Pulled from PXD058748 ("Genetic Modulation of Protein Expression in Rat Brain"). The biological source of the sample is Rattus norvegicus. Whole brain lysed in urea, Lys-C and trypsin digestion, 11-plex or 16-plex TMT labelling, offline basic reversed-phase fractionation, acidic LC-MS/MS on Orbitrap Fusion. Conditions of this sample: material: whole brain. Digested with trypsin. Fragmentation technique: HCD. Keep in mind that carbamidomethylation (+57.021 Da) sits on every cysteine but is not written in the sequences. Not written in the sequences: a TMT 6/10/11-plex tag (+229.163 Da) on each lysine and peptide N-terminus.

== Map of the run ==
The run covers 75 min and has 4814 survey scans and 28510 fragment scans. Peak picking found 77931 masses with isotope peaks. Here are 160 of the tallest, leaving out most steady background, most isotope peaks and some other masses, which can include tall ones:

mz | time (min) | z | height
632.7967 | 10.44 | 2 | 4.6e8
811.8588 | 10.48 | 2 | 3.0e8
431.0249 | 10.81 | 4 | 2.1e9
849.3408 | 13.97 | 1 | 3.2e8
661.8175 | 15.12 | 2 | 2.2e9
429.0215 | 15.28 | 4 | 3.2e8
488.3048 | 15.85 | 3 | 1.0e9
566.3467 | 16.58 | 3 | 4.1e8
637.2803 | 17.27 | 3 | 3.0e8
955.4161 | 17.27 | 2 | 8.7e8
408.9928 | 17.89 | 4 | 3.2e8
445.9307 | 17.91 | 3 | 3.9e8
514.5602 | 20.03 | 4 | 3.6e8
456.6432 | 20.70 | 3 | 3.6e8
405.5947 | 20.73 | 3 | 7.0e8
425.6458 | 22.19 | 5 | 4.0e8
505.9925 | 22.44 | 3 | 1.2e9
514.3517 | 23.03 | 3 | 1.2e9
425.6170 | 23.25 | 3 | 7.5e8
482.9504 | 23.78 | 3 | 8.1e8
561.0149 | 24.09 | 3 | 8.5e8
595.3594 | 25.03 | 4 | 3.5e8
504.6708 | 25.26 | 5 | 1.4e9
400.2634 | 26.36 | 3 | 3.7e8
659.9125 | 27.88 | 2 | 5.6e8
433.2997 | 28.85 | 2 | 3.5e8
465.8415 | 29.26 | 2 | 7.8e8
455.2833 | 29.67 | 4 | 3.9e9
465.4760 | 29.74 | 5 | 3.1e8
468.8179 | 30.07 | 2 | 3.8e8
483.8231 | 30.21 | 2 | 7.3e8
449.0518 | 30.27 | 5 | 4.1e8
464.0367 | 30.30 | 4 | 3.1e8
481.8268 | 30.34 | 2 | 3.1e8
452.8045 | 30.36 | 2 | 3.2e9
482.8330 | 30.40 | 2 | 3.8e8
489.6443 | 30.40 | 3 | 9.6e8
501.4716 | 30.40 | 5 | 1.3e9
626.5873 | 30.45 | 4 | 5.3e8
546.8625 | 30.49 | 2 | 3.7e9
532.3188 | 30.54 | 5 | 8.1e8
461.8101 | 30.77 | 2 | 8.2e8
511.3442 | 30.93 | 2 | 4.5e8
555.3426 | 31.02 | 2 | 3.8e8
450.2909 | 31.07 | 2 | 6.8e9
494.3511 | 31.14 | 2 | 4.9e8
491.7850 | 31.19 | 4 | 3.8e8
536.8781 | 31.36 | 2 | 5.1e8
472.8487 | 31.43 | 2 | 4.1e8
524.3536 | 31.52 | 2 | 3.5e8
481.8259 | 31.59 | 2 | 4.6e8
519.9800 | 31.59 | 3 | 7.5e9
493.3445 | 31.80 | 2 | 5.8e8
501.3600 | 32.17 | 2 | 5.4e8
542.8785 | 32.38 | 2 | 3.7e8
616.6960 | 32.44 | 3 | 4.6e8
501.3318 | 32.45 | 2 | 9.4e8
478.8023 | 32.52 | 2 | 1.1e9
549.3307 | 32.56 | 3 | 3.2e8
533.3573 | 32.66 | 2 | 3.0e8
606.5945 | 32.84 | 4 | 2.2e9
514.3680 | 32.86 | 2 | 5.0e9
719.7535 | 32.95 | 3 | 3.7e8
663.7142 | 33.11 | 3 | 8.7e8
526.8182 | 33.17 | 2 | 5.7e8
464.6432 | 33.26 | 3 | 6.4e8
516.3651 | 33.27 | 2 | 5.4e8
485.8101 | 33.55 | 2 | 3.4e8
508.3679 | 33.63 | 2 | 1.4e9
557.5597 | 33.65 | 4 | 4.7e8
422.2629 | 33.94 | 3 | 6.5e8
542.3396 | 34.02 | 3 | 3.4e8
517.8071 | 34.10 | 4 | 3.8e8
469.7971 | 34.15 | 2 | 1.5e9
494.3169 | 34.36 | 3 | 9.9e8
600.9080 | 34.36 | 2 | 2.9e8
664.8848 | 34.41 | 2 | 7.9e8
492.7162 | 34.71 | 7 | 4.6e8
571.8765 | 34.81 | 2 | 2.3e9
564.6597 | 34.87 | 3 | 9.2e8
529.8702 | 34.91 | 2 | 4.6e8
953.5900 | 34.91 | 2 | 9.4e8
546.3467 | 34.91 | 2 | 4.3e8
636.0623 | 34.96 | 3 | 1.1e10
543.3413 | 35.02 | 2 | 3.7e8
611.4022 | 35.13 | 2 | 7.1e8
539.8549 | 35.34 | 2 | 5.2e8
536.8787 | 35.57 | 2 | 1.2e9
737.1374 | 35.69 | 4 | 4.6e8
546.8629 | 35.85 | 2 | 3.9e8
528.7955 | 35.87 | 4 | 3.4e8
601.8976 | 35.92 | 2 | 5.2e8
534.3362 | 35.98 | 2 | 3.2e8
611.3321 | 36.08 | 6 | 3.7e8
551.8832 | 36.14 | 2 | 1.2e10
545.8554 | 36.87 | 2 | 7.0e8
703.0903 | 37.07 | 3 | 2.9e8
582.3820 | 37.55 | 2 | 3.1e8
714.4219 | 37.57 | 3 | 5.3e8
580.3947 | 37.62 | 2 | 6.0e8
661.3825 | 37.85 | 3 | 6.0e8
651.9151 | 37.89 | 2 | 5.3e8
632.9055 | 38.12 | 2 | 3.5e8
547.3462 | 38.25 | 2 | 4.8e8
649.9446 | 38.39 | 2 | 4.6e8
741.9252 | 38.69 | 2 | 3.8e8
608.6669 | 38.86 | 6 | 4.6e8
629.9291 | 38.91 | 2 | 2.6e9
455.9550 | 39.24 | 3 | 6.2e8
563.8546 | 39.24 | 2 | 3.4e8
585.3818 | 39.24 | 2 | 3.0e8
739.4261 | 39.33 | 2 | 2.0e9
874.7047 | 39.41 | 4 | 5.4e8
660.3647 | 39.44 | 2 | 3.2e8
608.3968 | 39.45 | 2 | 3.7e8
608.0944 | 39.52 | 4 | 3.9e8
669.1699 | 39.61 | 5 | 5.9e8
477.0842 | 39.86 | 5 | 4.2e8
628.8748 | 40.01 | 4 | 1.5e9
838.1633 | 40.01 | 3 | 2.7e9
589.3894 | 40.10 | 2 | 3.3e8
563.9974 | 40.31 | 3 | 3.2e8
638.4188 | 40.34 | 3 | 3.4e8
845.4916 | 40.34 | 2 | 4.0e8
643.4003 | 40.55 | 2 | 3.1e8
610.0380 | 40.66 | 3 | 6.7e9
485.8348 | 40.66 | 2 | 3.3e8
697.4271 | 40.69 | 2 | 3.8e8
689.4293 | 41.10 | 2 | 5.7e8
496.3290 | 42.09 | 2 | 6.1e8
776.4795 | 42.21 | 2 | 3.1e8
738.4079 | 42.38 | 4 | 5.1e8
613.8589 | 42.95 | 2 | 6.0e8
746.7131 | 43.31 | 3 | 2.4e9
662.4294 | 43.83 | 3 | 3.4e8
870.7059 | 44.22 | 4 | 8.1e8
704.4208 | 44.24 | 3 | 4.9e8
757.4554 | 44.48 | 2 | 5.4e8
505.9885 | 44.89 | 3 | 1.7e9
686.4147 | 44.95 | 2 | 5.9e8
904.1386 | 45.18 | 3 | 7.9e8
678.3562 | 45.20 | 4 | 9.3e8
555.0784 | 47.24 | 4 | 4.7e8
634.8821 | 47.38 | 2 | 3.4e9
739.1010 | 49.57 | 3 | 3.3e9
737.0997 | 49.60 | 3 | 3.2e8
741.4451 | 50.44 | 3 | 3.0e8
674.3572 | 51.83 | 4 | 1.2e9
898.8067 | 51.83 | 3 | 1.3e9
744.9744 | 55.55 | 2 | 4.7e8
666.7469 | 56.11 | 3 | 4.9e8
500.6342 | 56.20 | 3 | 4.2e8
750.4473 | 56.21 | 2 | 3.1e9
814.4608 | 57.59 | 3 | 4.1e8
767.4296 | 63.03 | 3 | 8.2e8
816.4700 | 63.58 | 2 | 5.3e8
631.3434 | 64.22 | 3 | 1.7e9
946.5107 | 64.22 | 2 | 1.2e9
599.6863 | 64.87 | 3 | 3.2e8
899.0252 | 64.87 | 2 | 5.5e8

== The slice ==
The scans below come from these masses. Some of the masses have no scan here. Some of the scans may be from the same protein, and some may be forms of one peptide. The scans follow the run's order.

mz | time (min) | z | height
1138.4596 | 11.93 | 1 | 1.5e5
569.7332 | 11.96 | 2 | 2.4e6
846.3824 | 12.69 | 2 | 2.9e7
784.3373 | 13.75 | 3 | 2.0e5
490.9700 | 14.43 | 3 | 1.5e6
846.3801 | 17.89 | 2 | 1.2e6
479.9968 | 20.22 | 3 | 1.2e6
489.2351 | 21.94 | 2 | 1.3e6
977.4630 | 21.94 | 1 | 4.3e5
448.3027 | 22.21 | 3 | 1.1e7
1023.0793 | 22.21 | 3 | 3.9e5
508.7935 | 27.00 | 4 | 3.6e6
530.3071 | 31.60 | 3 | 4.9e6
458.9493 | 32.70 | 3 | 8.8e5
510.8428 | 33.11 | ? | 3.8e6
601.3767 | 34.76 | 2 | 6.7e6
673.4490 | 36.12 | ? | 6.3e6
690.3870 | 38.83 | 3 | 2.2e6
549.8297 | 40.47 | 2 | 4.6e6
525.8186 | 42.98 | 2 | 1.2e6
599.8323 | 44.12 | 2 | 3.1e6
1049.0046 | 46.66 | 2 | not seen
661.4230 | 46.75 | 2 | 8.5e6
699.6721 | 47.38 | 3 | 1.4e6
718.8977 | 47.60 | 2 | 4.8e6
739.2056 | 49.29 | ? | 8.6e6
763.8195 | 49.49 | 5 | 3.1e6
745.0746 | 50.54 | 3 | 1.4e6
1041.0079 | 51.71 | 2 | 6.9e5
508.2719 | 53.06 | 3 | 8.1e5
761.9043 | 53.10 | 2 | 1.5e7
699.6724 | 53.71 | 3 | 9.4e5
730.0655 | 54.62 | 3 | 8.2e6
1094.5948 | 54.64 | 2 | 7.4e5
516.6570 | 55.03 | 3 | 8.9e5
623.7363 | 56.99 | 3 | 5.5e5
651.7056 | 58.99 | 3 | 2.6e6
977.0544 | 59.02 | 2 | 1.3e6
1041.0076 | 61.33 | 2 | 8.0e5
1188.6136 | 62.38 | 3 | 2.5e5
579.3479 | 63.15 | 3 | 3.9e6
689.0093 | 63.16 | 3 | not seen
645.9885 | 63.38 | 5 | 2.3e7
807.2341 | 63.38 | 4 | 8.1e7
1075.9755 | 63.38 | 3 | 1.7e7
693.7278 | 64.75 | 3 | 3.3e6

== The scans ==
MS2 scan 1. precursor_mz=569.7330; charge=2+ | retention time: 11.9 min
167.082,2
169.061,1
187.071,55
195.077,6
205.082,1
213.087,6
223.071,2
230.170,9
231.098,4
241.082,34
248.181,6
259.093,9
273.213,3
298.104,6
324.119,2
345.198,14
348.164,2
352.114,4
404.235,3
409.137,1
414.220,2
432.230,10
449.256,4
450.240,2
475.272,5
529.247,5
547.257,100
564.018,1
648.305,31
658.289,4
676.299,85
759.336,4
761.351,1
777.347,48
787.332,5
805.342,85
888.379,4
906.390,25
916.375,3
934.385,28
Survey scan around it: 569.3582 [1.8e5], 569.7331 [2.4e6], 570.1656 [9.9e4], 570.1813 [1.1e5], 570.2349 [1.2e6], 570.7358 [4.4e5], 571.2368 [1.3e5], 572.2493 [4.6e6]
Fragment ions: 205.082 y2 +EG, 345.198 b1 +D, 432.230 b2 +S, 547.257 b3 +D, 676.299 b4 +E, 805.342 b5 +E, 934.385 b6 +E, 187.071 y2-H2O, 414.220 b2-H2O, 529.247 b3-H2O, 658.289 b4-H2O, 787.332 b5-H2O, 916.375 b6-H2O, 404.235 a2, 648.305 a4, 777.347 a5, 906.390 a6, 231.098 int EE-CO, 241.082 int EE-H2O, 259.093 int EE, 230.170 cleaved tag
Likeliest peptide: DSDEEEEG 0.99
Source protein: Calcium dependent secretion activator 2 (Cadps2, A0A8I6GDI0)

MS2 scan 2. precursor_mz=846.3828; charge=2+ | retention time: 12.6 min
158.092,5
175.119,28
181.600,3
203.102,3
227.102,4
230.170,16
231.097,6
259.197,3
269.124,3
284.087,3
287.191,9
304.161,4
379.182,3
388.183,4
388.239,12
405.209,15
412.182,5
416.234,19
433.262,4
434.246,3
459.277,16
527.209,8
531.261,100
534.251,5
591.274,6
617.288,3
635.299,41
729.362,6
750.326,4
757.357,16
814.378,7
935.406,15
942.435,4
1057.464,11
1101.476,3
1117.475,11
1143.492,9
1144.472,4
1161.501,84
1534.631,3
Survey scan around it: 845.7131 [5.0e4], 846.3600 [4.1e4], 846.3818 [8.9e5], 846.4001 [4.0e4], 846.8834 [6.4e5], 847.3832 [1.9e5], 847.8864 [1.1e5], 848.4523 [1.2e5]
Fragment ions: 175.119 y1 +R, 304.161 y2 +E, 405.209 y3 +T, 534.251 y4 +E, 635.299 y5 +T, 750.326 y6 +D, 935.406 y8 +GQ, 1161.501 y10 +PE, 287.191 b1 +G, 416.234 b2 +E, 531.261 b3 +D, 757.357 b5 +PE, 814.378 b6 +G, 942.435 b7 +Q, 1057.464 b8 +D, 158.092 y1-NH3, 388.183 y3-NH3, 617.288 y5-H2O, 1143.492 y10-H2O, 1144.472 y10-NH3, 259.197 a1, 388.239 a2, 729.362 a5, 203.102 int TE-CO, 227.102 int PE, 231.097 int TE, 412.182 int PEGQ, 527.209 int PEGQD, 230.170 cleaved tag
Likeliest peptide: GEDPEGQDTETER 0.99
Source protein: CACN subunit beta associated regulatory protein (Cbarp, F1MAS1)

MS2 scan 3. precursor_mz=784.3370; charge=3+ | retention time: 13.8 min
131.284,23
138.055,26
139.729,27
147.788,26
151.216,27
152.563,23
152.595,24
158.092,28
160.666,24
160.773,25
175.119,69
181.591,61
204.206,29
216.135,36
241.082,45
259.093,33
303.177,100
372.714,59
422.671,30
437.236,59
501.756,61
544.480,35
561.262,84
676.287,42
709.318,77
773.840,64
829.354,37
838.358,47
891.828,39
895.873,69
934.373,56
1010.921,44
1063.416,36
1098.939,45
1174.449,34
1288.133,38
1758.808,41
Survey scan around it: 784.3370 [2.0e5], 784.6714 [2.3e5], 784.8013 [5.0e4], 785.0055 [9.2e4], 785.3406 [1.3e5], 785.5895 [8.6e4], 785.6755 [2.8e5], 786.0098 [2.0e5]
Fragment ions: 175.119 y1 +R, 303.177 y2 +Q, 561.262 y4 +EE, 676.287 y5 +D, 934.373 y7 +EE, 1063.416 y8 +E, 709.318 b9^2, 773.840 b10^2 +E, 838.358 b11^2 +E, 895.873 b12^2 +D, 158.092 y1-NH3, 1174.449 y9-H2O, 829.354 b11-H2O^2, 241.082 int EE-H2O, 259.093 int EE
Likeliest peptide: QREEEEEEEEEDEEQR 0.90
Source protein: Family with sequence similarity 193, member A (Fam193a, D3ZIG8)

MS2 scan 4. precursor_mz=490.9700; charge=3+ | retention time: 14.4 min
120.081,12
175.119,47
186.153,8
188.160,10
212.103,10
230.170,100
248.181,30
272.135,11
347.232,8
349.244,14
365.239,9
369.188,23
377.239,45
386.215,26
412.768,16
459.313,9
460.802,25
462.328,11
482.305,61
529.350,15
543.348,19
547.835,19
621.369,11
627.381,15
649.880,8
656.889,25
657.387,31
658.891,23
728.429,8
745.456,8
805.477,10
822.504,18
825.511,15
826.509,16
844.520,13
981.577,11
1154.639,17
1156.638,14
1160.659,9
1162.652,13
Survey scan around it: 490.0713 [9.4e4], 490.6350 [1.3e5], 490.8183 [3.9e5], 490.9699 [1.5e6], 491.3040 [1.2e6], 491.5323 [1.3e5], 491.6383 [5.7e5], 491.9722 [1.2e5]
Fragment ions: 175.119 y1 +R, 386.215 y3 +PN, 844.520 y5 +TK, 981.577 y6 +H, 547.835 y7^2 +I, 377.239 b1 +F, 627.381 b3 +IH, 728.429 b4 +T, 543.348 b5^2 +K, 272.135 y2-NH3, 369.188 y3-NH3, 826.509 y5-H2O, 349.244 a1, 462.328 a2, 120.081 Imm-F, 230.170 cleaved tag
Likeliest peptide: FIHTKPNR 0.99
Source protein: Neuroligin-2 (Nlgn2, Q62888) (or a close relative)

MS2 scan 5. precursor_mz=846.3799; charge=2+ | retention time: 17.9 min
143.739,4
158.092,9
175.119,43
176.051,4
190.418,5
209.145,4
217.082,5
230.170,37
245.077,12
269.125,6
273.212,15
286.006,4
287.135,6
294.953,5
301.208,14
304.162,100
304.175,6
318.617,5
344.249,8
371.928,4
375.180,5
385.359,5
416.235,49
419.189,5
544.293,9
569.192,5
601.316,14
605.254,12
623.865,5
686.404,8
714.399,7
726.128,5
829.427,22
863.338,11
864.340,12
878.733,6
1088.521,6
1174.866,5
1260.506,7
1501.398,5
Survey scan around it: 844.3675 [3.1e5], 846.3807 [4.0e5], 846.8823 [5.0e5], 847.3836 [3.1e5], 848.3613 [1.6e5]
Fragment ions: 175.119 y1 +R, 304.162 y2 +E, 419.189 y3 +D, 605.254 y5 +GE, 863.338 y7 +EE, 301.208 b1 +A, 416.235 b2 +D, 544.293 b3 +Q, 601.316 b4 +G, 714.399 b5 +L, 829.427 b6 +D, 158.092 y1-NH3, 287.135 y2-NH3, 273.212 a1, 686.404 a5, 217.082 int DE-CO, 245.077 int DE, 230.170 cleaved tag
Likeliest peptide: ADQGLDEEGEDER 0.99
Source protein: Integrator complex subunit 1 (Ints1, F1M8D7)

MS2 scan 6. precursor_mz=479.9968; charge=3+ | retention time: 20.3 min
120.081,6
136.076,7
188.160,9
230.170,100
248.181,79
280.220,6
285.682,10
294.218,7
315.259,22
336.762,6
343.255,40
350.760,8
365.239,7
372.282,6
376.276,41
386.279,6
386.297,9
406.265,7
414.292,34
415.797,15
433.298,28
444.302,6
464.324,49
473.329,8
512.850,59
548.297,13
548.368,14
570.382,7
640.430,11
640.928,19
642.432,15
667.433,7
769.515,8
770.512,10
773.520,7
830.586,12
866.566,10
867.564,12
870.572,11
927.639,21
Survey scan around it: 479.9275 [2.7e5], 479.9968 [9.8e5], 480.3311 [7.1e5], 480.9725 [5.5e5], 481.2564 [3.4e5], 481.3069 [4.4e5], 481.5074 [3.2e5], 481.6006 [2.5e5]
Fragment ions: 376.276 y1 +K, 830.586 y3 +PK, 415.797 y3^2, 927.639 y4 +P, 464.324 y4^2, 512.850 y5^2 +P, 548.368 y6^2 +A, 343.255 b1 +L, 414.292 b2 +A, 315.259 a1, 386.297 a2, 230.170 cleaved tag
Likeliest peptide: LAPPPKK 0.99
Source protein: Astrocytic phosphoprotein PEA-15 (Pea15, Q5U318)

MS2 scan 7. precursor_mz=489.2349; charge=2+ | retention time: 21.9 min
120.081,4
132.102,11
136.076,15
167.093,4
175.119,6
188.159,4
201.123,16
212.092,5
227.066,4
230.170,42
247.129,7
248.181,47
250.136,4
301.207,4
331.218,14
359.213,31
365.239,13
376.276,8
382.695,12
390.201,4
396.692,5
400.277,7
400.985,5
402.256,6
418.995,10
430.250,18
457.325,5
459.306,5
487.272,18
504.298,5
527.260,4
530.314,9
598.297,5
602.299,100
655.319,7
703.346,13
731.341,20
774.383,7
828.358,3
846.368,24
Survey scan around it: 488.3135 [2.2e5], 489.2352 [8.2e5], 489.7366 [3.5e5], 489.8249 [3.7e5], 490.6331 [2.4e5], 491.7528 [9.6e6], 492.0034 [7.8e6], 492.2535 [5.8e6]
Fragment ions: 132.102 y1 +I, 247.129 y2 +D, 359.213 b1 +E, 430.250 b2 +A, 487.272 b3 +G, 602.299 b4 +D, 731.341 b5 +E, 846.368 b6 +D, 828.358 b6-H2O, 331.218 a1, 402.256 a2, 703.346 a5, 230.170 cleaved tag
Likeliest peptide: EAGDEDI 0.99
Source protein: Protein delta homolog 1 (Dlk1, O70534)

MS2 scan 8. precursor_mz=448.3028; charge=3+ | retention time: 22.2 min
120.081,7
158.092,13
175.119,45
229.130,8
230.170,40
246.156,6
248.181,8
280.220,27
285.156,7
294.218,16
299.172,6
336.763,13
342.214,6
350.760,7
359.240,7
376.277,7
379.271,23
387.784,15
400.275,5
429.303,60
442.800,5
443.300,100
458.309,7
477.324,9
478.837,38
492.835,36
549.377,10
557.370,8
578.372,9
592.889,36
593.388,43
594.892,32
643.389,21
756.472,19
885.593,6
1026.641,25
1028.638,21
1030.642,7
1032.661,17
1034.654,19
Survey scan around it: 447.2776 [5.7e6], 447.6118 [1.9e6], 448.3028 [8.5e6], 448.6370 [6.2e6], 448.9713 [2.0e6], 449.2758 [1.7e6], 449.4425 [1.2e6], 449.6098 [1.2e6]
Fragment ions: 175.119 y1 +R, 246.156 y2 +A, 359.240 y3 +L, 458.309 y4 +V, 643.389 y6 +GQ, 756.472 y7 +I, 294.218 b1^2 +K, 350.760 b2^2 +I, 379.271 b3^2 +G, 885.593 b4 +Q, 443.300 b4^2, 492.835 b5^2 +V, 549.377 b6^2 +L, 158.092 y1-NH3, 229.130 y2-NH3, 342.214 y3-NH3, 285.156 int GQV, 299.172 int IGQ, 230.170 cleaved tag
Likeliest peptide: KIGQVLAR 0.99
Source protein: non-specific serine/threonine protein kinase (Tp53rka, A6JXF6)

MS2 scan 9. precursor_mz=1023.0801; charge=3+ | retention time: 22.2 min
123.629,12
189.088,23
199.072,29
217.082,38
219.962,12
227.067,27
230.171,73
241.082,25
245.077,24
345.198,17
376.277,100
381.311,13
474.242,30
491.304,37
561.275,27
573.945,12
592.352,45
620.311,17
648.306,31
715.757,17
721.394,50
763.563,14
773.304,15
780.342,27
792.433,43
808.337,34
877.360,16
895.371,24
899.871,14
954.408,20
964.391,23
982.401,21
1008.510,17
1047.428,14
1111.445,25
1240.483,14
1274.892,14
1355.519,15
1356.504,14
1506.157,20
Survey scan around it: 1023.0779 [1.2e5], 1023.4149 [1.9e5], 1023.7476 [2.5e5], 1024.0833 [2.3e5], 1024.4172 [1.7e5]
Fragment ions: 376.277 y1 +K, 491.304 y2 +D, 592.352 y3 +T, 721.394 y4 +E, 792.433 y5 +A, 1008.510 y7 +SE, 345.198 b1 +D, 474.242 b2 +E, 561.275 b3 +S, 648.306 b4 +S, 808.337 b5 +C, 895.371 b6 +S, 982.401 b7 +S, 1111.445 b8 +E, 1240.483 b9 +E, 1355.519 b10 +D, 877.360 b6-H2O, 964.391 b7-H2O, 620.311 a4, 780.342 a5, 954.408 a7, 189.088 int ES-CO, 199.072 int ES-H2O, 217.082 int ES, 227.067 int ED-H2O, 245.077 int ED, 230.171 cleaved tag
Likeliest peptide: DESSCSSEEDEEDDSESEAETDK 0.99
Source protein: Protein phosphatase 1 regulatory subunit 12A (Ppp1r12a, Q10728)

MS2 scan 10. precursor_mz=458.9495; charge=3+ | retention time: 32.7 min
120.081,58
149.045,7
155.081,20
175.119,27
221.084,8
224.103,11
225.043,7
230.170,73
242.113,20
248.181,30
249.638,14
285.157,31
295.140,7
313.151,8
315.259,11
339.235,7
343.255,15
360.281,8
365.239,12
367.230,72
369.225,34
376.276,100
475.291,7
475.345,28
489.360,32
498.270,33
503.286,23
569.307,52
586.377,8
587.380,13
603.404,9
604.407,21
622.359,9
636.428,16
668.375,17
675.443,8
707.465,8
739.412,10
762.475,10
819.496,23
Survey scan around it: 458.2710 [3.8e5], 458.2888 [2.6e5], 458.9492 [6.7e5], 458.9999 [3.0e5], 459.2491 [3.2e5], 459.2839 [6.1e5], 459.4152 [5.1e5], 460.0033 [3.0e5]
Fragment ions: 376.276 y1 +K, 489.360 y2 +L, 636.428 y3 +F, 707.465 y4 +A, 367.230 b1 +H, 498.270 b2 +M, 249.638 b2^2, 569.307 b3 +A, 285.157 b3^2, 668.375 b4 +V, 739.412 b5 +A, 339.235 a1, 120.081 Imm-F, 230.170 cleaved tag
Likeliest peptide: HMAVAFLK 0.99
Source protein: Galactose-3-O-sulfotransferase 3 (Gal3st3, F7F952)

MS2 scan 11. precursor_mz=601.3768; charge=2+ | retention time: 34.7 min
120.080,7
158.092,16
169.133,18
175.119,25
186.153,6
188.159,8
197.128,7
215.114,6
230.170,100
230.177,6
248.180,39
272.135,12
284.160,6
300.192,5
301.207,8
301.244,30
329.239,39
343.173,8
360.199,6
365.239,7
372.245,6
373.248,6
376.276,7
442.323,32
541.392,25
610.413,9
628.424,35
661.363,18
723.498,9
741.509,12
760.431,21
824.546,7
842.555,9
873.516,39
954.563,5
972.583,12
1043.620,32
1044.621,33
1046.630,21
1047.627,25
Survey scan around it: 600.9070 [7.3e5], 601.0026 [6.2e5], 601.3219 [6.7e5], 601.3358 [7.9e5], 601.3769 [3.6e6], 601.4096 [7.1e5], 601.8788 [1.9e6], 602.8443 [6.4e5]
Fragment ions: 175.119 y1 +R, 360.199 y4 +AGG, 661.363 y7 +SLT, 760.431 y8 +V, 873.516 y9 +L, 329.239 b1 +V, 442.323 b2 +L, 541.392 b3 +V, 628.424 b4 +S, 741.509 b5 +L, 842.555 b6 +T, 158.092 y1-NH3, 215.114 y2-NH3, 272.135 y3-NH3, 343.173 y4-NH3, 610.413 b4-H2O, 723.498 b5-H2O, 824.546 b6-H2O, 301.244 a1, 300.192 int LVS, 230.170 cleaved tag
Likeliest peptide: VLVSLTAGGR 0.99
Source protein: Annexin A4 (Anxa4, P55260)

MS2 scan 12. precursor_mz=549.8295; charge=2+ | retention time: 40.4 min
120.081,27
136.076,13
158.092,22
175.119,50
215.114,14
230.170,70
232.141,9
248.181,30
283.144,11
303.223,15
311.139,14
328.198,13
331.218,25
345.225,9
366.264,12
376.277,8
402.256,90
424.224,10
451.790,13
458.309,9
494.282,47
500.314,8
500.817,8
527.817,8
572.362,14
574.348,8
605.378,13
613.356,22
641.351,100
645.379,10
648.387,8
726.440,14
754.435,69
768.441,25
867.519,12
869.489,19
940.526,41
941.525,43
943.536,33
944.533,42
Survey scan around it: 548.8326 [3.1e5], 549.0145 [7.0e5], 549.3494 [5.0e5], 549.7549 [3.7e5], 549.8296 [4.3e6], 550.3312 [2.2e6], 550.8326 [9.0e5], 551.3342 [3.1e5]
Fragment ions: 175.119 y1 +R, 232.141 y2 +G, 345.225 y3 +L, 458.309 y4 +L, 605.378 y5 +F, 768.441 y6 +Y, 331.218 b1 +T, 494.282 b2 +Y, 641.351 b3 +F, 754.435 b4 +L, 867.519 b5 +L, 158.092 y1-NH3, 215.114 y2-NH3, 328.198 y3-NH3, 303.223 a1, 613.356 a3, 726.440 a4, 283.144 int YF-CO, 311.139 int YF, 424.224 int YFL, 120.081 Imm-F, 136.076 Imm-Y, 230.170 cleaved tag
Likeliest peptide: TYFLLGR 0.99
Source protein: Adenylate cyclase type 8 (Adcy8, P40146)

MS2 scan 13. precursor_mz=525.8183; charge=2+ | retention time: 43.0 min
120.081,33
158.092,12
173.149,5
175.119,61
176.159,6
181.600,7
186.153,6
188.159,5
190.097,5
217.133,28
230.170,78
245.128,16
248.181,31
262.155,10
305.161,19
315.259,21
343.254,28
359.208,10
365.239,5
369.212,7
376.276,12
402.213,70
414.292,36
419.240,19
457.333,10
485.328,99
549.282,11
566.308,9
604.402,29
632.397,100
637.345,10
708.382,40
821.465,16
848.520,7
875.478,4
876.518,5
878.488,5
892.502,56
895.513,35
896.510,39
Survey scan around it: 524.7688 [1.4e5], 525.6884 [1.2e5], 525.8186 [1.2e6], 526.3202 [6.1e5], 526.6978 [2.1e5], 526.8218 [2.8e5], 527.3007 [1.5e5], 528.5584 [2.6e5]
Fragment ions: 175.119 y1 +R, 419.240 y3 +PF, 566.308 y4 +F, 637.345 y5 +A, 708.382 y6 +A, 343.254 b1 +L, 414.292 b2 +A, 485.328 b3 +A, 632.397 b4 +F, 876.518 b6 +PF, 158.092 y1-NH3, 305.161 y2-NH3, 402.213 y3-NH3, 549.282 y4-NH3, 315.259 a1, 457.333 a3, 604.402 a4, 848.520 a6, 217.133 int FP-CO, 245.128 int FP, 120.081 Imm-F, 230.170 cleaved tag
Likeliest peptide: LAAFPFR 0.99
Source protein: 4-hydroxy-2-oxoglutarate aldolase, mitochondrial (Hoga1, A6JHA2)

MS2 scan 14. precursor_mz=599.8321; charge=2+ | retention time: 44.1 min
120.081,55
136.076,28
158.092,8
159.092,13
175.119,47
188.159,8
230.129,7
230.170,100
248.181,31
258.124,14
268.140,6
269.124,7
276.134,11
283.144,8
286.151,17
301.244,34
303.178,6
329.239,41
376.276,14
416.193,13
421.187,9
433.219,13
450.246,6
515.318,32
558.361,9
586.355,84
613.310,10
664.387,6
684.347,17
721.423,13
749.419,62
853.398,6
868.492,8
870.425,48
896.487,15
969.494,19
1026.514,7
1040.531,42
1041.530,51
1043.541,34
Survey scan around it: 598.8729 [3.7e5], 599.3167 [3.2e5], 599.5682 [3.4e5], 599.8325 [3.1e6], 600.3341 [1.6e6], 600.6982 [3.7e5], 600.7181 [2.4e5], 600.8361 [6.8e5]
Fragment ions: 175.119 y1 +R, 303.178 y2 +Q, 450.246 y3 +F, 613.310 y4 +Y, 684.347 y5 +A, 870.425 y6 +W, 329.239 b1 +V, 515.318 b2 +W, 586.355 b3 +A, 749.419 b4 +Y, 896.487 b5 +F, 158.092 y1-NH3, 286.151 y2-NH3, 433.219 y3-NH3, 853.398 y6-NH3, 301.244 a1, 558.361 a3, 721.423 a4, 868.492 a5, 230.129 int WA-CO, 258.124 int WA, 276.134 int FQ, 421.187 int WAY, 120.081 Imm-F, 136.076 Imm-Y, 159.092 Imm-W, 230.170 cleaved tag
Likeliest peptide: VWAYFQR 0.99
Source protein: Autotaxin (Enpp2, Q64610)

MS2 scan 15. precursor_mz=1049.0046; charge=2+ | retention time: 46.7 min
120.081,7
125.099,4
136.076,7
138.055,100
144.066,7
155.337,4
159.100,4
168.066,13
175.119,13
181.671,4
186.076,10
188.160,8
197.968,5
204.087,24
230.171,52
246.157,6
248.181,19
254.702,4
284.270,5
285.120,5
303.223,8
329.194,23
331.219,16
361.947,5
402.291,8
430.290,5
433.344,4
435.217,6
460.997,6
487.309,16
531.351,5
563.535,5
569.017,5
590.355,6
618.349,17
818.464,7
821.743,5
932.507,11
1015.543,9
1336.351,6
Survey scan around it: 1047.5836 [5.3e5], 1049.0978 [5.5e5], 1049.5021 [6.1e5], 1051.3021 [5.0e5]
Fragment ions: 175.119 y1 +R, 246.157 y2 +A, 331.219 b1 +T, 430.290 b2 +V, 487.309 b3 +G, 618.349 b4 +M, 818.464 b6 +LS, 932.507 b7 +N, 329.194 y3-CH4SO, 1015.543 b8-CH4SO, 303.223 a1, 402.291 a2, 590.355 a4, 120.081 Imm-F, 136.076 Imm-Y, 230.171 cleaved tag
Likeliest peptide: TVGMLSNM[Oxidation]ISFYDM[Oxidation]AR 0.99
Source protein: V-type proton ATPase catalytic subunit A (Atp6v1a, A0A1W2Q641)

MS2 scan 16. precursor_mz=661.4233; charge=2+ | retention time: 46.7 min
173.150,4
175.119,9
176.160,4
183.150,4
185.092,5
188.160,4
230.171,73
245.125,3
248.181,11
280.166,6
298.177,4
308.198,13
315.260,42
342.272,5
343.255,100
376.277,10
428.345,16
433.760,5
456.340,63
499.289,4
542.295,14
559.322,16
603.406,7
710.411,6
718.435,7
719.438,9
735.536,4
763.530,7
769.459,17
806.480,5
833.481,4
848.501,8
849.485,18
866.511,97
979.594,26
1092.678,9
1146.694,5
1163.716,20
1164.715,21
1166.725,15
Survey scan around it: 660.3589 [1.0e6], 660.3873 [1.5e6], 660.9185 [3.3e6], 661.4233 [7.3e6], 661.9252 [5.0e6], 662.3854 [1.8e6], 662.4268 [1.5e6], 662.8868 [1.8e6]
Fragment ions: 175.119 y1 +R, 559.322 y5, 280.166 y5^2, 769.459 y7 +PI, 866.511 y8 +P, 433.760 y8^2, 979.594 y9 +I, 343.255 b1 +L, 456.340 b2 +I, 763.530 b5 +PPI, 245.125 y2-NH3, 542.295 y5-NH3, 848.501 y8-H2O, 849.485 y8-NH3, 315.260 a1, 428.345 a2, 735.536 a5, 185.092 int PS, 298.177 int IPS, 308.198 int IPP, 230.171 cleaved tag
Likeliest peptide: LIPPIPSISR 0.99
Source protein: Cytochrome P450 4X1 (Cyp4x1, Q8K4D6)

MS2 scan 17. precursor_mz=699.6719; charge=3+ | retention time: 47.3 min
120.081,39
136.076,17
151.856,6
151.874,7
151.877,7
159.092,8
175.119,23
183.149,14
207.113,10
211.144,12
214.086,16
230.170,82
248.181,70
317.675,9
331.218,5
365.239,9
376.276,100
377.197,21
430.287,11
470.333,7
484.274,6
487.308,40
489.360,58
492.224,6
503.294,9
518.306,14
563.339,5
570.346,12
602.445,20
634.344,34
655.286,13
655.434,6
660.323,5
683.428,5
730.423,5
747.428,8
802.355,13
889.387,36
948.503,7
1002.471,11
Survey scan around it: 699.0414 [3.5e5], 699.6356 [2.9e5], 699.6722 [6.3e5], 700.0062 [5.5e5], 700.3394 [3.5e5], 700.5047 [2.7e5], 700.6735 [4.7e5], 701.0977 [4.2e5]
The same neutral mass as scan 15, at another charge. A modification may sit on another residue here, which would move the fragments between the two sites. Recurring here: that scan's b1, b2, b3 and y1.
Fragment ions: 175.119 y1 +R, 377.197 y3 +MA, 492.224 y4 +D, 655.286 y5 +Y, 802.355 y6 +F, 889.387 y7 +S, 1002.471 y8 +I, 331.218 b1 +T, 430.287 b2 +V, 487.308 b3 +G, 634.344 b4 +M[Oxidation], 747.428 b5 +L, 948.503 b7 +SN, 570.346 b4-CH4SO, 683.428 b5-CH4SO, 120.081 Imm-F, 136.076 Imm-Y, 230.170 cleaved tag
Likeliest peptide: TVGM[Oxidation]LSNM[Oxidation]ISFYDMAR 0.99
Source protein: V-type proton ATPase catalytic subunit A (Atp6v1a, A0A1W2Q641)

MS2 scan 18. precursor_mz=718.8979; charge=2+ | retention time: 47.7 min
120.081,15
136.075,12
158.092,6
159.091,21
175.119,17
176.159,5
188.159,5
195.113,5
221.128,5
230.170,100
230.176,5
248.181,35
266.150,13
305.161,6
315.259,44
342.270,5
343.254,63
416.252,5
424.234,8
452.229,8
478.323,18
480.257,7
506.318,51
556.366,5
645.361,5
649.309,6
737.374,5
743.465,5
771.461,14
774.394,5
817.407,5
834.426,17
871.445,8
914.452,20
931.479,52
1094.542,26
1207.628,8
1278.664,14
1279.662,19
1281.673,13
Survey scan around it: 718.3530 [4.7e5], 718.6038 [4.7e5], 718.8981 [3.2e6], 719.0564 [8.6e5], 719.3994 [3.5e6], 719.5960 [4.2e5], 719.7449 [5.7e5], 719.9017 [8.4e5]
Fragment ions: 175.119 y1 +R, 480.257 y4 +GTF, 737.374 y6 +AW, 834.426 y7 +P, 931.479 y8 +P, 1094.542 y9 +Y, 343.254 b1 +L, 506.318 b2 +Y, 771.461 b5 +PPA, 158.092 y1-NH3, 305.161 y2-NH3, 649.309 y5-NH3, 817.407 y7-NH3, 914.452 y8-NH3, 315.259 a1, 478.323 a2, 743.465 a5, 195.113 int PP, 266.150 int PPA, 452.229 int PPAW, 120.081 Imm-F, 136.075 Imm-Y, 159.091 Imm-W, 230.170 cleaved tag
Likeliest peptide: LYPPAWGTFR 0.99
Source protein: Cholesterol 24-hydroxylase (Cyp46a1_predicted, A6KBG0)

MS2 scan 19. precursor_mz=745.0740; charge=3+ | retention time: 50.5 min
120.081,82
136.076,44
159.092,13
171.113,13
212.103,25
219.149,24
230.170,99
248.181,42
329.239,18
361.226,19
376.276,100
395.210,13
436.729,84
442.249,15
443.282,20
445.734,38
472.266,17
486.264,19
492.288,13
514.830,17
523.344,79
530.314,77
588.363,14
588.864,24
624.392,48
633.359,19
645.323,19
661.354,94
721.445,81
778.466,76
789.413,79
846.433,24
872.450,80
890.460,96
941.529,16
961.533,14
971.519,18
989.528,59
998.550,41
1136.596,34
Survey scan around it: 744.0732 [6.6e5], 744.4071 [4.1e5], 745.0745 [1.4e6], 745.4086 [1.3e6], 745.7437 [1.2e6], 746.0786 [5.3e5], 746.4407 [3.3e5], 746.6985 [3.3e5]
Fragment ions: 376.276 y1 +K, 523.344 y2 +F, 624.392 y3 +T, 721.445 y4 +P, 361.226 y4^2, 778.466 y5 +G, 941.529 y6 +Y, 998.550 y7 +G, 329.239 b1 +V, 443.282 b2 +N, 530.314 b3 +S, 661.354 b4 +M, 789.413 b5 +Q, 890.460 b6 +T, 989.528 b7 +V, 1136.596 b8 +F, 872.450 b6-H2O, 971.519 b7-H2O, 633.359 a4, 961.533 a7, 120.081 Imm-F, 136.076 Imm-Y, 230.170 cleaved tag
Likeliest peptide: VNSMQTVFVGYGPTFK 0.99
Source protein: Autotaxin (Enpp2, Q64610)

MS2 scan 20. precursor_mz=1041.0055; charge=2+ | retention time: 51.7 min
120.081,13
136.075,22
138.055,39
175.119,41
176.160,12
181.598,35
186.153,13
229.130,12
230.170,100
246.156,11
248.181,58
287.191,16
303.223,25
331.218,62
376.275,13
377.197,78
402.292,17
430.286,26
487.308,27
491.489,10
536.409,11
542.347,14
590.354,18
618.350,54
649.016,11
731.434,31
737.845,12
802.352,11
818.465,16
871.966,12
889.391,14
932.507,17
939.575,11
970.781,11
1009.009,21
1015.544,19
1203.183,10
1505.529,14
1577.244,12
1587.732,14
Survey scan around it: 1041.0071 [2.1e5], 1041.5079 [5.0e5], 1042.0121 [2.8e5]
Relative to scan 17, the neutral mass is about 16.00 Da lighter. Shared peaks include that scan's b1, b2, b3, y1, y3, y6 and y7. Shifted by that mass: that scan's b4 to 618.350, b5 to 731.434, b7 to 932.507.
Fragment ions: 175.119 y1 +R, 246.156 y2 +A, 377.197 y3 +M, 802.352 y6 +FYD, 889.391 y7 +S, 331.218 b1 +T, 430.286 b2 +V, 487.308 b3 +G, 618.350 b4 +M, 731.434 b5 +L, 818.465 b6 +S, 932.507 b7 +N, 229.130 y2-NH3, 1587.732 y14-CH4SO, 1015.544 b8-CH4SO, 303.223 a1, 402.292 a2, 590.354 a4, 1009.009 precursor-CH4SO^2, 120.081 Imm-F, 136.075 Imm-Y, 230.170 cleaved tag
Likeliest peptide: TVGMLSNM[Oxidation]ISFYDMAR 0.99
Source protein: V-type proton ATPase catalytic subunit A (Atp6v1a, A0A1W2Q641)

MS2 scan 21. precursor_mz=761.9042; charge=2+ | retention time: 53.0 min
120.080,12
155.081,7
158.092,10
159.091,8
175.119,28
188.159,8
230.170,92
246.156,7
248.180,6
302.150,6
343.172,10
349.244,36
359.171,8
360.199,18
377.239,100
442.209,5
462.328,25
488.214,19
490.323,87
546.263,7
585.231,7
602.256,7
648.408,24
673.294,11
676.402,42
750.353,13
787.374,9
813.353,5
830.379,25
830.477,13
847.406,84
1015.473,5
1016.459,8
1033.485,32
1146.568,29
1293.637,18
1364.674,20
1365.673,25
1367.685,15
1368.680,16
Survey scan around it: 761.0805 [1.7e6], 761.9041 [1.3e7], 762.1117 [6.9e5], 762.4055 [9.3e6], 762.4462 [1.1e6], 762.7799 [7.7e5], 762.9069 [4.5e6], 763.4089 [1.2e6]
Fragment ions: 175.119 y1 +R, 246.156 y2 +A, 360.199 y3 +N, 546.263 y5 +GE, 750.353 y7 +GF, 847.406 y8 +P, 1033.485 y9 +W, 1146.568 y10 +L, 377.239 b1 +F, 490.323 b2 +L, 676.402 b3 +W, 830.477 b5 +PG, 158.092 y1-NH3, 343.172 y3-NH3, 830.379 y8-NH3, 1015.473 y9-H2O, 1016.459 y9-NH3, 349.244 a1, 462.328 a2, 648.408 a3, 155.081 int PG, 302.150 int PGF, 359.171 int PGFG, 488.214 int PGFGE, 602.256 int PGFGEN, 120.080 Imm-F, 159.091 Imm-W, 230.170 cleaved tag
Likeliest peptide: FLWPGFGENAR 0.99
Source protein: Phosphoenolpyruvate carboxykinase [GTP], mitochondrial (Pck2, F1LQJ7)

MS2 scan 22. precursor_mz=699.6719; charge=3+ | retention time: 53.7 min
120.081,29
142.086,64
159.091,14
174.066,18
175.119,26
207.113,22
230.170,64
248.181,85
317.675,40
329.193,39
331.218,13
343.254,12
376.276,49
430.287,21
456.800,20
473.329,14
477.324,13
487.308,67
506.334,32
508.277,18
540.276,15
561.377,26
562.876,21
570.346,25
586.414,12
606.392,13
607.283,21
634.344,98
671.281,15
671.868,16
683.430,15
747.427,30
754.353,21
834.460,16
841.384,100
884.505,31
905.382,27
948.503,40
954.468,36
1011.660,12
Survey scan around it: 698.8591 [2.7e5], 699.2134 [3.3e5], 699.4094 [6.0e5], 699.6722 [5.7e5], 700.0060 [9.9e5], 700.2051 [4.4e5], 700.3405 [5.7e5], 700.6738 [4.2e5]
The same precursor as scan 17, but 6 min later. A modification may sit on another residue here, which would move the fragments between the two sites. Recurring here: that scan's b1, b2, b3, b4, b5, b7 and y1.
Fragment ions: 175.119 y1 +R, 671.281 y5, 905.382 y7 +SF, 331.218 b1 +T, 430.287 b2 +V, 487.308 b3 +G, 634.344 b4 +M[Oxidation], 747.427 b5 +L, 834.460 b6 +S, 948.503 b7 +N, 329.193 y3-CH4SO, 607.283 y5-CH4SO, 754.353 y6-CH4SO, 841.384 y7-CH4SO, 954.468 y8-CH4SO, 570.346 b4-CH4SO, 683.430 b5-CH4SO, 884.505 b7-CH4SO, 120.081 Imm-F, 230.170 cleaved tag
Likeliest peptide: TVGM[Oxidation]LSNMISFYDM[Oxidation]AR 0.99
Source protein: V-type proton ATPase catalytic subunit A (Atp6v1a, A0A1W2Q641)

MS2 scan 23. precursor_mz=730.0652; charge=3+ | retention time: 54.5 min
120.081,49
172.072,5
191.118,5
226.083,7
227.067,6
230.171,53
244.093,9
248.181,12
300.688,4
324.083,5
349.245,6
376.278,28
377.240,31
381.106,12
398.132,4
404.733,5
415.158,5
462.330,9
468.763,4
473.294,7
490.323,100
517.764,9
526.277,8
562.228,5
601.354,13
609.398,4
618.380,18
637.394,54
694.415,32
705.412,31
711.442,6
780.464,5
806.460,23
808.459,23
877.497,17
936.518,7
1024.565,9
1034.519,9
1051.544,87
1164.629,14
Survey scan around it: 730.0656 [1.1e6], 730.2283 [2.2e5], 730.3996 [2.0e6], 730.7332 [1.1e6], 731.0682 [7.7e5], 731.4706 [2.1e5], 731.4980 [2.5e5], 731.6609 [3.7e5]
Fragment ions: 376.278 y1 +K, 618.380 y3 +QN, 705.412 y4 +S, 806.460 y5 +T, 877.497 y6 +A, 1024.565 y7 +F, 377.240 b1 +F, 490.323 b2 +I, 637.394 b3 +F, 694.415 b4 +G, 808.459 b5 +N, 936.518 b6 +Q, 1051.544 b7 +D, 1164.629 b8 +L, 473.294 y2-NH3, 601.354 y3-NH3, 1034.519 b7-NH3, 349.245 a1, 462.330 a2, 609.398 a3, 780.464 a5, 172.072 int GN, 244.093 int QD, 415.158 int GNQD, 120.081 Imm-F, 230.171 cleaved tag
Likeliest peptide: FIFGNQDLFATSQNK 0.99
Source protein: E3 ubiquitin-protein ligase (Itch, A0A0G2K9T1)

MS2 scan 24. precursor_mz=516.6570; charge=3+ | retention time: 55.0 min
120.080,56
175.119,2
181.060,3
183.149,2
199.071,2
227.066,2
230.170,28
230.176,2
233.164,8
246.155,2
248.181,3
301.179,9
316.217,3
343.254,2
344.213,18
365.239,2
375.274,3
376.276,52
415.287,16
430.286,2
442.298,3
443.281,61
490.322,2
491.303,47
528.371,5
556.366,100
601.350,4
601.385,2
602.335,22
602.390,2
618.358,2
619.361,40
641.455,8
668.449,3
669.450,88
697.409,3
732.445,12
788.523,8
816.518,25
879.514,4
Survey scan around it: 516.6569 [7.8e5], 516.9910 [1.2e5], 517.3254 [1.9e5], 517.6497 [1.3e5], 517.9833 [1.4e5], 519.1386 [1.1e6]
Fragment ions: 376.276 y1 +K, 491.303 y2 +D, 246.155 y2^2, 619.361 y3 +Q, 732.445 y4 +L, 879.514 y5 +F, 344.213 b1 +N, 443.281 b2 +V, 556.366 b3 +L, 669.450 b4 +L, 816.518 b5 +F, 601.350 y3-H2O, 602.335 y3-NH3, 301.179 y3-H2O^2, 316.217 a1, 415.287 a2, 528.371 a3, 641.455 a4, 788.523 a5, 120.080 Imm-F, 230.170 cleaved tag
Likeliest peptide: NVLLFLQDK 0.99
Source protein: V-type proton ATPase subunit S1 (Atp6ap1, O54715)

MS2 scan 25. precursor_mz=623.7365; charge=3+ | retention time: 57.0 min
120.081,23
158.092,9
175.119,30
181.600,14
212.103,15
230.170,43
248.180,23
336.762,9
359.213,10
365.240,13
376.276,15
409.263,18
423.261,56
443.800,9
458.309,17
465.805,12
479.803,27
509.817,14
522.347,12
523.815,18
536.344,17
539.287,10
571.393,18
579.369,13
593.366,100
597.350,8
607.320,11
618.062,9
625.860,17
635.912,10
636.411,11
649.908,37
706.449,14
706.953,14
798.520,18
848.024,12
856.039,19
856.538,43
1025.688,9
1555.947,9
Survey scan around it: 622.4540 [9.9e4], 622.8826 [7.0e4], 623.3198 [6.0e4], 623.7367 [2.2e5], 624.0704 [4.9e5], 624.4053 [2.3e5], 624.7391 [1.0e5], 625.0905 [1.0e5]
Fragment ions: 175.119 y1 +R, 458.309 y4 +LLG, 571.393 y5 +I, 798.520 y7 +NI, 359.213 b1 +E, 423.261 b3^2 +KE, 479.803 b4^2 +L, 536.344 b5^2 +L, 593.366 b6^2 +N, 649.908 b7^2 +I, 706.449 b8^2 +I, 158.092 y1-NH3, 618.062 precursor-NH3^3, 230.170 cleaved tag, 706.953 b8^2 iso1
Likeliest peptide: EKELLNIILLGR 0.99
Source protein: GTPase IMAP family member 8 (Gimap8, Q4KLG2)

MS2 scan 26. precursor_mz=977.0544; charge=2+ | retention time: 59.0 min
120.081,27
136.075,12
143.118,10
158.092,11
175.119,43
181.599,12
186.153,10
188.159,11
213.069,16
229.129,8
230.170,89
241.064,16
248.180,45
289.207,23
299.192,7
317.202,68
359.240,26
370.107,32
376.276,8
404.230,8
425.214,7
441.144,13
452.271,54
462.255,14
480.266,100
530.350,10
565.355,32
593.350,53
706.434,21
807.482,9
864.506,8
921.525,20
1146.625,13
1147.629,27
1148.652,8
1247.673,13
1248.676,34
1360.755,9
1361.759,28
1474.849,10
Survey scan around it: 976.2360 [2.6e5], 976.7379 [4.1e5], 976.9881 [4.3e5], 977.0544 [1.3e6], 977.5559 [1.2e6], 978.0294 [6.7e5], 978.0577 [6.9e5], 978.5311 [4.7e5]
Fragment ions: 175.119 y1 +R, 359.240 y3 +LA, 1146.625 y12, 1247.673 y13 +T, 1360.755 y14 +I, 317.202 b1 +S, 480.266 b2 +Y, 593.350 b3 +I, 706.434 b4 +I, 807.482 b5 +T, 864.506 b6 +G, 921.525 b7 +G, 1148.652 b10 +LGG, 158.092 y1-NH3, 229.129 y2-NH3, 462.255 b2-H2O, 289.207 a1, 452.271 a2, 565.355 a3, 120.081 Imm-F, 136.075 Imm-Y, 230.170 cleaved tag
Likeliest peptide: SYIITGGLGGFGLELAR 0.99
Source protein: Fatty acid synthase (Fasn, P12785)

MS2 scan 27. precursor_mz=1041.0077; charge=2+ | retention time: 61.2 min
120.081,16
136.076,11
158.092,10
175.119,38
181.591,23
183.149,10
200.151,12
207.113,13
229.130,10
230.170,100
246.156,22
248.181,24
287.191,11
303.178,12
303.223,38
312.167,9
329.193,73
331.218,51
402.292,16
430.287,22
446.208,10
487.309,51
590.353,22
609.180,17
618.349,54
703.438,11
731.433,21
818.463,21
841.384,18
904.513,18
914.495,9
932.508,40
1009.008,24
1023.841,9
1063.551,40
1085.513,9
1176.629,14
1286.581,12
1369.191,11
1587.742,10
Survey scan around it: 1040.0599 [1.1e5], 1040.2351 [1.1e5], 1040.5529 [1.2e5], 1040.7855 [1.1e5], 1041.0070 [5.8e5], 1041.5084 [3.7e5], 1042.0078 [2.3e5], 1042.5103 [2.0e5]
Same precursor as scan 20, but 9 min later. A modification may sit on another residue here, which would move the fragments between the two sites. Recurring here: scan 20's b2, b3, b4, b5, b6, b7, y1 and y2.
Fragment ions: 175.119 y1 +R, 246.156 y2 +A, 331.218 b1 +T, 430.287 b2 +V, 487.309 b3 +G, 618.349 b4 +M, 731.433 b5 +L, 818.463 b6 +S, 932.508 b7 +N, 1063.551 b8 +M, 1176.629 b9 +I, 158.092 y1-NH3, 229.130 y2-NH3, 329.193 y3-CH4SO, 841.384 y7-CH4SO, 1085.513 y9-CH4SO, 1286.581 y11-CH4SO, 914.495 b7-H2O, 303.223 a1, 402.292 a2, 590.353 a4, 703.438 a5, 904.513 a7, 1009.008 precursor-CH4SO^2, 446.208 int MLSN, 120.081 Imm-F, 136.076 Imm-Y, 230.170 cleaved tag
Likeliest peptide: TVGMLSNMISFYDM[Oxidation]AR 0.98
Source protein: V-type proton ATPase catalytic subunit A (Atp6v1a, A0A1W2Q641)

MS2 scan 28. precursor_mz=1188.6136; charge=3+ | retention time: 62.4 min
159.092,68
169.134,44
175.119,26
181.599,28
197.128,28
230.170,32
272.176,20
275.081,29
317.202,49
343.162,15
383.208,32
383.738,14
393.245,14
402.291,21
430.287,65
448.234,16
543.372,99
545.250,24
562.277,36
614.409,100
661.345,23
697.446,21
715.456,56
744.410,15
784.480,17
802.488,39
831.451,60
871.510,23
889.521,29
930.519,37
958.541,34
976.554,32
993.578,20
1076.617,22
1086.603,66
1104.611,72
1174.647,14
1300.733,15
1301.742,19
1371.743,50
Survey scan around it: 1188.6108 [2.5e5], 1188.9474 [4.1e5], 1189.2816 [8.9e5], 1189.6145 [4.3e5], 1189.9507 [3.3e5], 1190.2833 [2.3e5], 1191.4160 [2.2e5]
Fragment ions: 175.119 y1 +R, 448.234 y3 +CL, 562.277 y4 +N, 661.345 y5 +V, 831.451 y7 +GL, 930.519 y8 +V, 1086.603 y10 +GV, 1371.743 y13 +PTS, 317.202 b1 +S, 430.287 b2 +I, 543.372 b3 +L, 614.409 b4 +A, 715.456 b5 +T, 802.488 b6 +S, 889.521 b7 +S, 976.554 b8 +S, 1104.611 b9 +Q, 1300.733 b11 +PV, 545.250 y4-NH3, 697.446 b5-H2O, 784.480 b6-H2O, 871.510 b7-H2O, 958.541 b8-H2O, 402.291 a2, 1076.617 a9, 169.134 int PV-CO, 197.128 int PV, 275.081 int NC, 343.162 int PTSG, 383.208 int PVW, 159.092 Imm-W, 230.170 cleaved tag, 1301.742 b11 iso1
Likeliest peptide: SILATSSSQPVWLTAM[Oxidation]NCPTSGVVGLVNCLR 0.99
Source protein: Fatty acid synthase (Fasn, P12785)

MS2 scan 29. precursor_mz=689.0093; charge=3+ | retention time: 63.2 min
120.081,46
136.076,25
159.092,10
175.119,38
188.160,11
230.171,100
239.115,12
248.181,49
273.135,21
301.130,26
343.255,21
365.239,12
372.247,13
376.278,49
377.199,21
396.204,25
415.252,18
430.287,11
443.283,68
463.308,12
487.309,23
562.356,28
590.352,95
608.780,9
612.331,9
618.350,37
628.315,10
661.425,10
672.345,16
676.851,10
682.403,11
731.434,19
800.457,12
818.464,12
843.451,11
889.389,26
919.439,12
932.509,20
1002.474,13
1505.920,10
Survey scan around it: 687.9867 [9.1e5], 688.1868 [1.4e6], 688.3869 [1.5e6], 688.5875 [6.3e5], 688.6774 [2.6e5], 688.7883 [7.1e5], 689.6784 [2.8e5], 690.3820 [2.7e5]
Relative to scan 20, this peptide measures about 15.99 Da lighter. Recurring here: that scan's b3, b4, b5, b6, b7, y1, y3 and y7.
Fragment ions: 175.119 y1 +R, 377.199 y3 +MA, 889.389 y7, 1002.474 y8 +I, 430.287 b2 +TV, 487.309 b3 +G, 618.350 b4 +M, 731.434 b5 +L, 818.464 b6 +S, 932.509 b7 +N, 800.457 b6-H2O, 590.352 a4, 120.081 Imm-F, 136.076 Imm-Y, 230.171 cleaved tag
Likeliest peptide: TVGMLSNMISFYDMAR 0.99
Source protein: V-type proton ATPase catalytic subunit A (Atp6v1a, A0A1W2Q641)

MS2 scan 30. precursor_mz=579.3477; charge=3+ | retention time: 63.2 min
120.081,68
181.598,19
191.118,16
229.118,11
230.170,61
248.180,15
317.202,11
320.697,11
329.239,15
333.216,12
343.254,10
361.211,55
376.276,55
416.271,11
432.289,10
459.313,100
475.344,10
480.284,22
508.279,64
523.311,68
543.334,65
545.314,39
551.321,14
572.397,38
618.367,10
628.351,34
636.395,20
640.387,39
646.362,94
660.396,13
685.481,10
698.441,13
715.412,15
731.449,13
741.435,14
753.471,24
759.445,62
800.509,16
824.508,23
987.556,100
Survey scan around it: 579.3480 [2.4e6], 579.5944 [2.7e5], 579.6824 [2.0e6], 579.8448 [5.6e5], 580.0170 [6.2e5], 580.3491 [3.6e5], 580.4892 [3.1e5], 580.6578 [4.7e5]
Fragment ions: 376.276 y1 +K, 523.311 y2 +M[Oxidation], 636.395 y3 +I, 317.202 b1 +S, 416.271 b2 +V, 545.314 b3 +E, 646.362 b4 +T, 759.445 b5 +L, 987.556 b7 +LD, 459.313 y2-CH4SO, 572.397 y3-CH4SO, 685.481 y4-CH4SO, 800.509 y5-CH4SO, 628.351 b4-H2O, 741.435 b5-H2O, 618.367 a4, 731.449 a5, 229.118 int VE, 230.170 cleaved tag
Likeliest peptide: SVETLLDLIM[Oxidation]K 0.99
Source protein: Ras-related protein Rab-27B (Rab27b, Q99P74)

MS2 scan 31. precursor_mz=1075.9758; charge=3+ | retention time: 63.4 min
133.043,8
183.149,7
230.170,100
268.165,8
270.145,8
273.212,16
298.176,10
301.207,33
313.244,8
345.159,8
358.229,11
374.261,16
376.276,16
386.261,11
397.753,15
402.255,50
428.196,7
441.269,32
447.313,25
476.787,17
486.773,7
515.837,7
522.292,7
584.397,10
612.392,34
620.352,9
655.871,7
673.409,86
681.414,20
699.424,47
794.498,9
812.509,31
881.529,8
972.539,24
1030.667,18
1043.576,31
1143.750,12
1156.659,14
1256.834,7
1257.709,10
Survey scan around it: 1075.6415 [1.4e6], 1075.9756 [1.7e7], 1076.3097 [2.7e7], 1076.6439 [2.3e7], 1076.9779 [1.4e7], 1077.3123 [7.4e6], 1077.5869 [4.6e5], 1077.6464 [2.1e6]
Fragment ions: 376.276 y1 +K, 447.313 y2 +A, 673.409 y4 +PE, 1030.667 y5 +K, 515.837 y5^2, 1143.750 y6 +L, 1256.834 y7 +L, 301.207 b1 +A, 402.255 b2 +T, 612.392 b4 +PL, 699.424 b5 +S, 812.509 b6 +L, 972.539 b7 +C, 1043.576 b8 +A, 1156.659 b9 +L, 1257.709 b10 +T, 681.414 b5-H2O, 794.498 b6-H2O, 273.212 a1, 374.261 a2, 584.397 a4, 298.176 int PLS, 345.159 int LCA, 133.043 Imm-C(cam), 230.170 cleaved tag
Likeliest peptide: ATPLSLCALTAVDQSVLLLKPEAK 0.99
Source protein: Alpha-1-macroglobulin (A1m, Q63041)

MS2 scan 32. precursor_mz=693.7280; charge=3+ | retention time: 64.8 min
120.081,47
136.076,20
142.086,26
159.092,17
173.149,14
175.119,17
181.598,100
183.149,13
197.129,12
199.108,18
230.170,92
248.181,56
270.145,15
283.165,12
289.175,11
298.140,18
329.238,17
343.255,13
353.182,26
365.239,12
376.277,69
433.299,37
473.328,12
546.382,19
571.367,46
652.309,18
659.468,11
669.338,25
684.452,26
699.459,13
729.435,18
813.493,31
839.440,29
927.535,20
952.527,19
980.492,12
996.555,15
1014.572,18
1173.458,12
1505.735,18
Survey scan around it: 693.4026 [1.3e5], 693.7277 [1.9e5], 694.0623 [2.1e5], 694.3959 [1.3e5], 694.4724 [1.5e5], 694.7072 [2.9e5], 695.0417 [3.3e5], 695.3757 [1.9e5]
Fragment ions: 175.119 y1 +R, 669.338 y5, 839.440 y7 +GL, 952.527 y8 +L, 343.255 b1 +L, 571.367 b3 +LD, 684.452 b4 +L, 813.493 b5 +E, 927.535 b6 +N, 1014.572 b7 +S, 652.309 y5-NH3, 996.555 b7-H2O, 120.081 Imm-F, 136.076 Imm-Y, 230.170 cleaved tag
Likeliest peptide: LLDLENSLLGLPSFYR 0.99
Source protein: PX domain-containing protein kinase-like protein (Pxk, Q4FZZ1)

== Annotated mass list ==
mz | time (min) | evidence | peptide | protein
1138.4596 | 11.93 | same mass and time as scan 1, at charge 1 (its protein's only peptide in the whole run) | DSDEEEEG | Cadps2 (rests on one peptide)
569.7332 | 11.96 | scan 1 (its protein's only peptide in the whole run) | DSDEEEEG | Cadps2 (rests on one peptide)
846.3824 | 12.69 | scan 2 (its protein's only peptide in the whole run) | GEDPEGQDTETER | Cbarp (rests on one peptide)
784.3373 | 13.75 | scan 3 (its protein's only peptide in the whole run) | QREEEEEEEEEDEEQR | Fam193a (rests on one peptide)
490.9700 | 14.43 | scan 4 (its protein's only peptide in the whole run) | FIHTKPNR | Nlgn2 (or a close relative) (rests on one peptide)
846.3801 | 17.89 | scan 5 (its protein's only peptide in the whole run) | ADQGLDEEGEDER | Ints1 (rests on one peptide)
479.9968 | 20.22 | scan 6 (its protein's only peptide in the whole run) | LAPPPKK | Pea15 (rests on one peptide)
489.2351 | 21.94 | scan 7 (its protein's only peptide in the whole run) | EAGDEDI | Dlk1 (rests on one peptide)
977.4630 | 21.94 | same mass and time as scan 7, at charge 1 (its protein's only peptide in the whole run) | EAGDEDI | Dlk1 (rests on one peptide)
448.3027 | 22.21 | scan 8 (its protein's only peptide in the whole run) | KIGQVLAR | Tp53rka (rests on one peptide)
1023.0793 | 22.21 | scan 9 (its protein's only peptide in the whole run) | DESSCSSEEDEEDDSESEAETDK | Ppp1r12a (rests on one peptide)
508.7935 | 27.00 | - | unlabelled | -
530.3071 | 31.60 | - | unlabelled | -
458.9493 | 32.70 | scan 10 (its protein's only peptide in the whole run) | HMAVAFLK | Gal3st3 (rests on one peptide)
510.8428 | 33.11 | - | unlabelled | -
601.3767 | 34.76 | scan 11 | VLVSLTAGGR | Anxa4
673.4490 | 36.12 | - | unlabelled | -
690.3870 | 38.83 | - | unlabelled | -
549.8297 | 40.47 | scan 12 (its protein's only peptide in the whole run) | TYFLLGR | Adcy8 (rests on one peptide)
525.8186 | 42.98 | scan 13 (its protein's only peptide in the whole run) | LAAFPFR | Hoga1 (rests on one peptide)
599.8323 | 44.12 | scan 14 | VWAYFQR | Enpp2
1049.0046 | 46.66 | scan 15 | TVGMLSNM[Oxidation]ISFYDM[Oxidation]AR | Atp6v1a
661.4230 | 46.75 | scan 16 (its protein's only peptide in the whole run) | LIPPIPSISR | Cyp4x1 (rests on one peptide)
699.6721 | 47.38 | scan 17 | TVGM[Oxidation]LSNM[Oxidation]ISFYDMAR | Atp6v1a
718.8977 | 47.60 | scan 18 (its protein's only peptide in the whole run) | LYPPAWGTFR | Cholesterol 24-hydroxylase (A6KBG0) (rests on one peptide)
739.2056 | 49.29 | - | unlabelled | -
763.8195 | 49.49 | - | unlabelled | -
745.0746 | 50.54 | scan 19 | VNSMQTVFVGYGPTFK | Enpp2
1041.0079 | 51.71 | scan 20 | TVGMLSNM[Oxidation]ISFYDMAR | Atp6v1a
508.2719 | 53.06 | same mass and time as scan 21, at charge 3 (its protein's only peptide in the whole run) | FLWPGFGENAR | Pck2 (rests on one peptide)
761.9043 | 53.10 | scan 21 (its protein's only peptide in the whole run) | FLWPGFGENAR | Pck2 (rests on one peptide)
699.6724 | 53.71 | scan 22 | TVGM[Oxidation]LSNMISFYDM[Oxidation]AR | Atp6v1a
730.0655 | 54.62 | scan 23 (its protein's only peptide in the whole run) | FIFGNQDLFATSQNK | Itch (rests on one peptide)
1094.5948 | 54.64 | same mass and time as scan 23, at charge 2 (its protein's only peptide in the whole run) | FIFGNQDLFATSQNK | Itch (rests on one peptide)
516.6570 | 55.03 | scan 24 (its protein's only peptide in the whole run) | NVLLFLQDK | Atp6ap1 (rests on one peptide)
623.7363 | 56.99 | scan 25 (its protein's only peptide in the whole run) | EKELLNIILLGR | Gimap8 (rests on one peptide)
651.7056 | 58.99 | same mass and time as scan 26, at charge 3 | SYIITGGLGGFGLELAR | Fasn
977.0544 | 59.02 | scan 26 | SYIITGGLGGFGLELAR | Fasn
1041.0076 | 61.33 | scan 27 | TVGMLSNMISFYDM[Oxidation]AR | Atp6v1a
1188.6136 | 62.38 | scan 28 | SILATSSSQPVWLTAM[Oxidation]NCPTSGVVGLVNCLR | Fasn
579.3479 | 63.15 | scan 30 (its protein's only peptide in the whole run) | SVETLLDLIM[Oxidation]K | Rab27b (rests on one peptide)
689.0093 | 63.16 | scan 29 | TVGMLSNMISFYDMAR | Atp6v1a
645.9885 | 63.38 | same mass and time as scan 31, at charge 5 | ATPLSLCALTAVDQSVLLLKPEAK | A1m
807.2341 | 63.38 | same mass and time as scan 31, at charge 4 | ATPLSLCALTAVDQSVLLLKPEAK | A1m
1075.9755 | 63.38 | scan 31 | ATPLSLCALTAVDQSVLLLKPEAK | A1m
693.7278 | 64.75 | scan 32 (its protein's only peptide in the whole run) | LLDLENSLLGLPSFYR | Pxk (rests on one peptide)

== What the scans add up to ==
- Scans 14 and 19: 2 peptides of Autotaxin (Enpp2, Q64610). These scans cover residues 480-495 and 736-742 of its 887 residues.
- Scans 26 and 28: 2 peptides of Fatty acid synthase (Fasn, P12785). These scans cover residues 1424-1454 and 1880-1896 of its 2505 residues.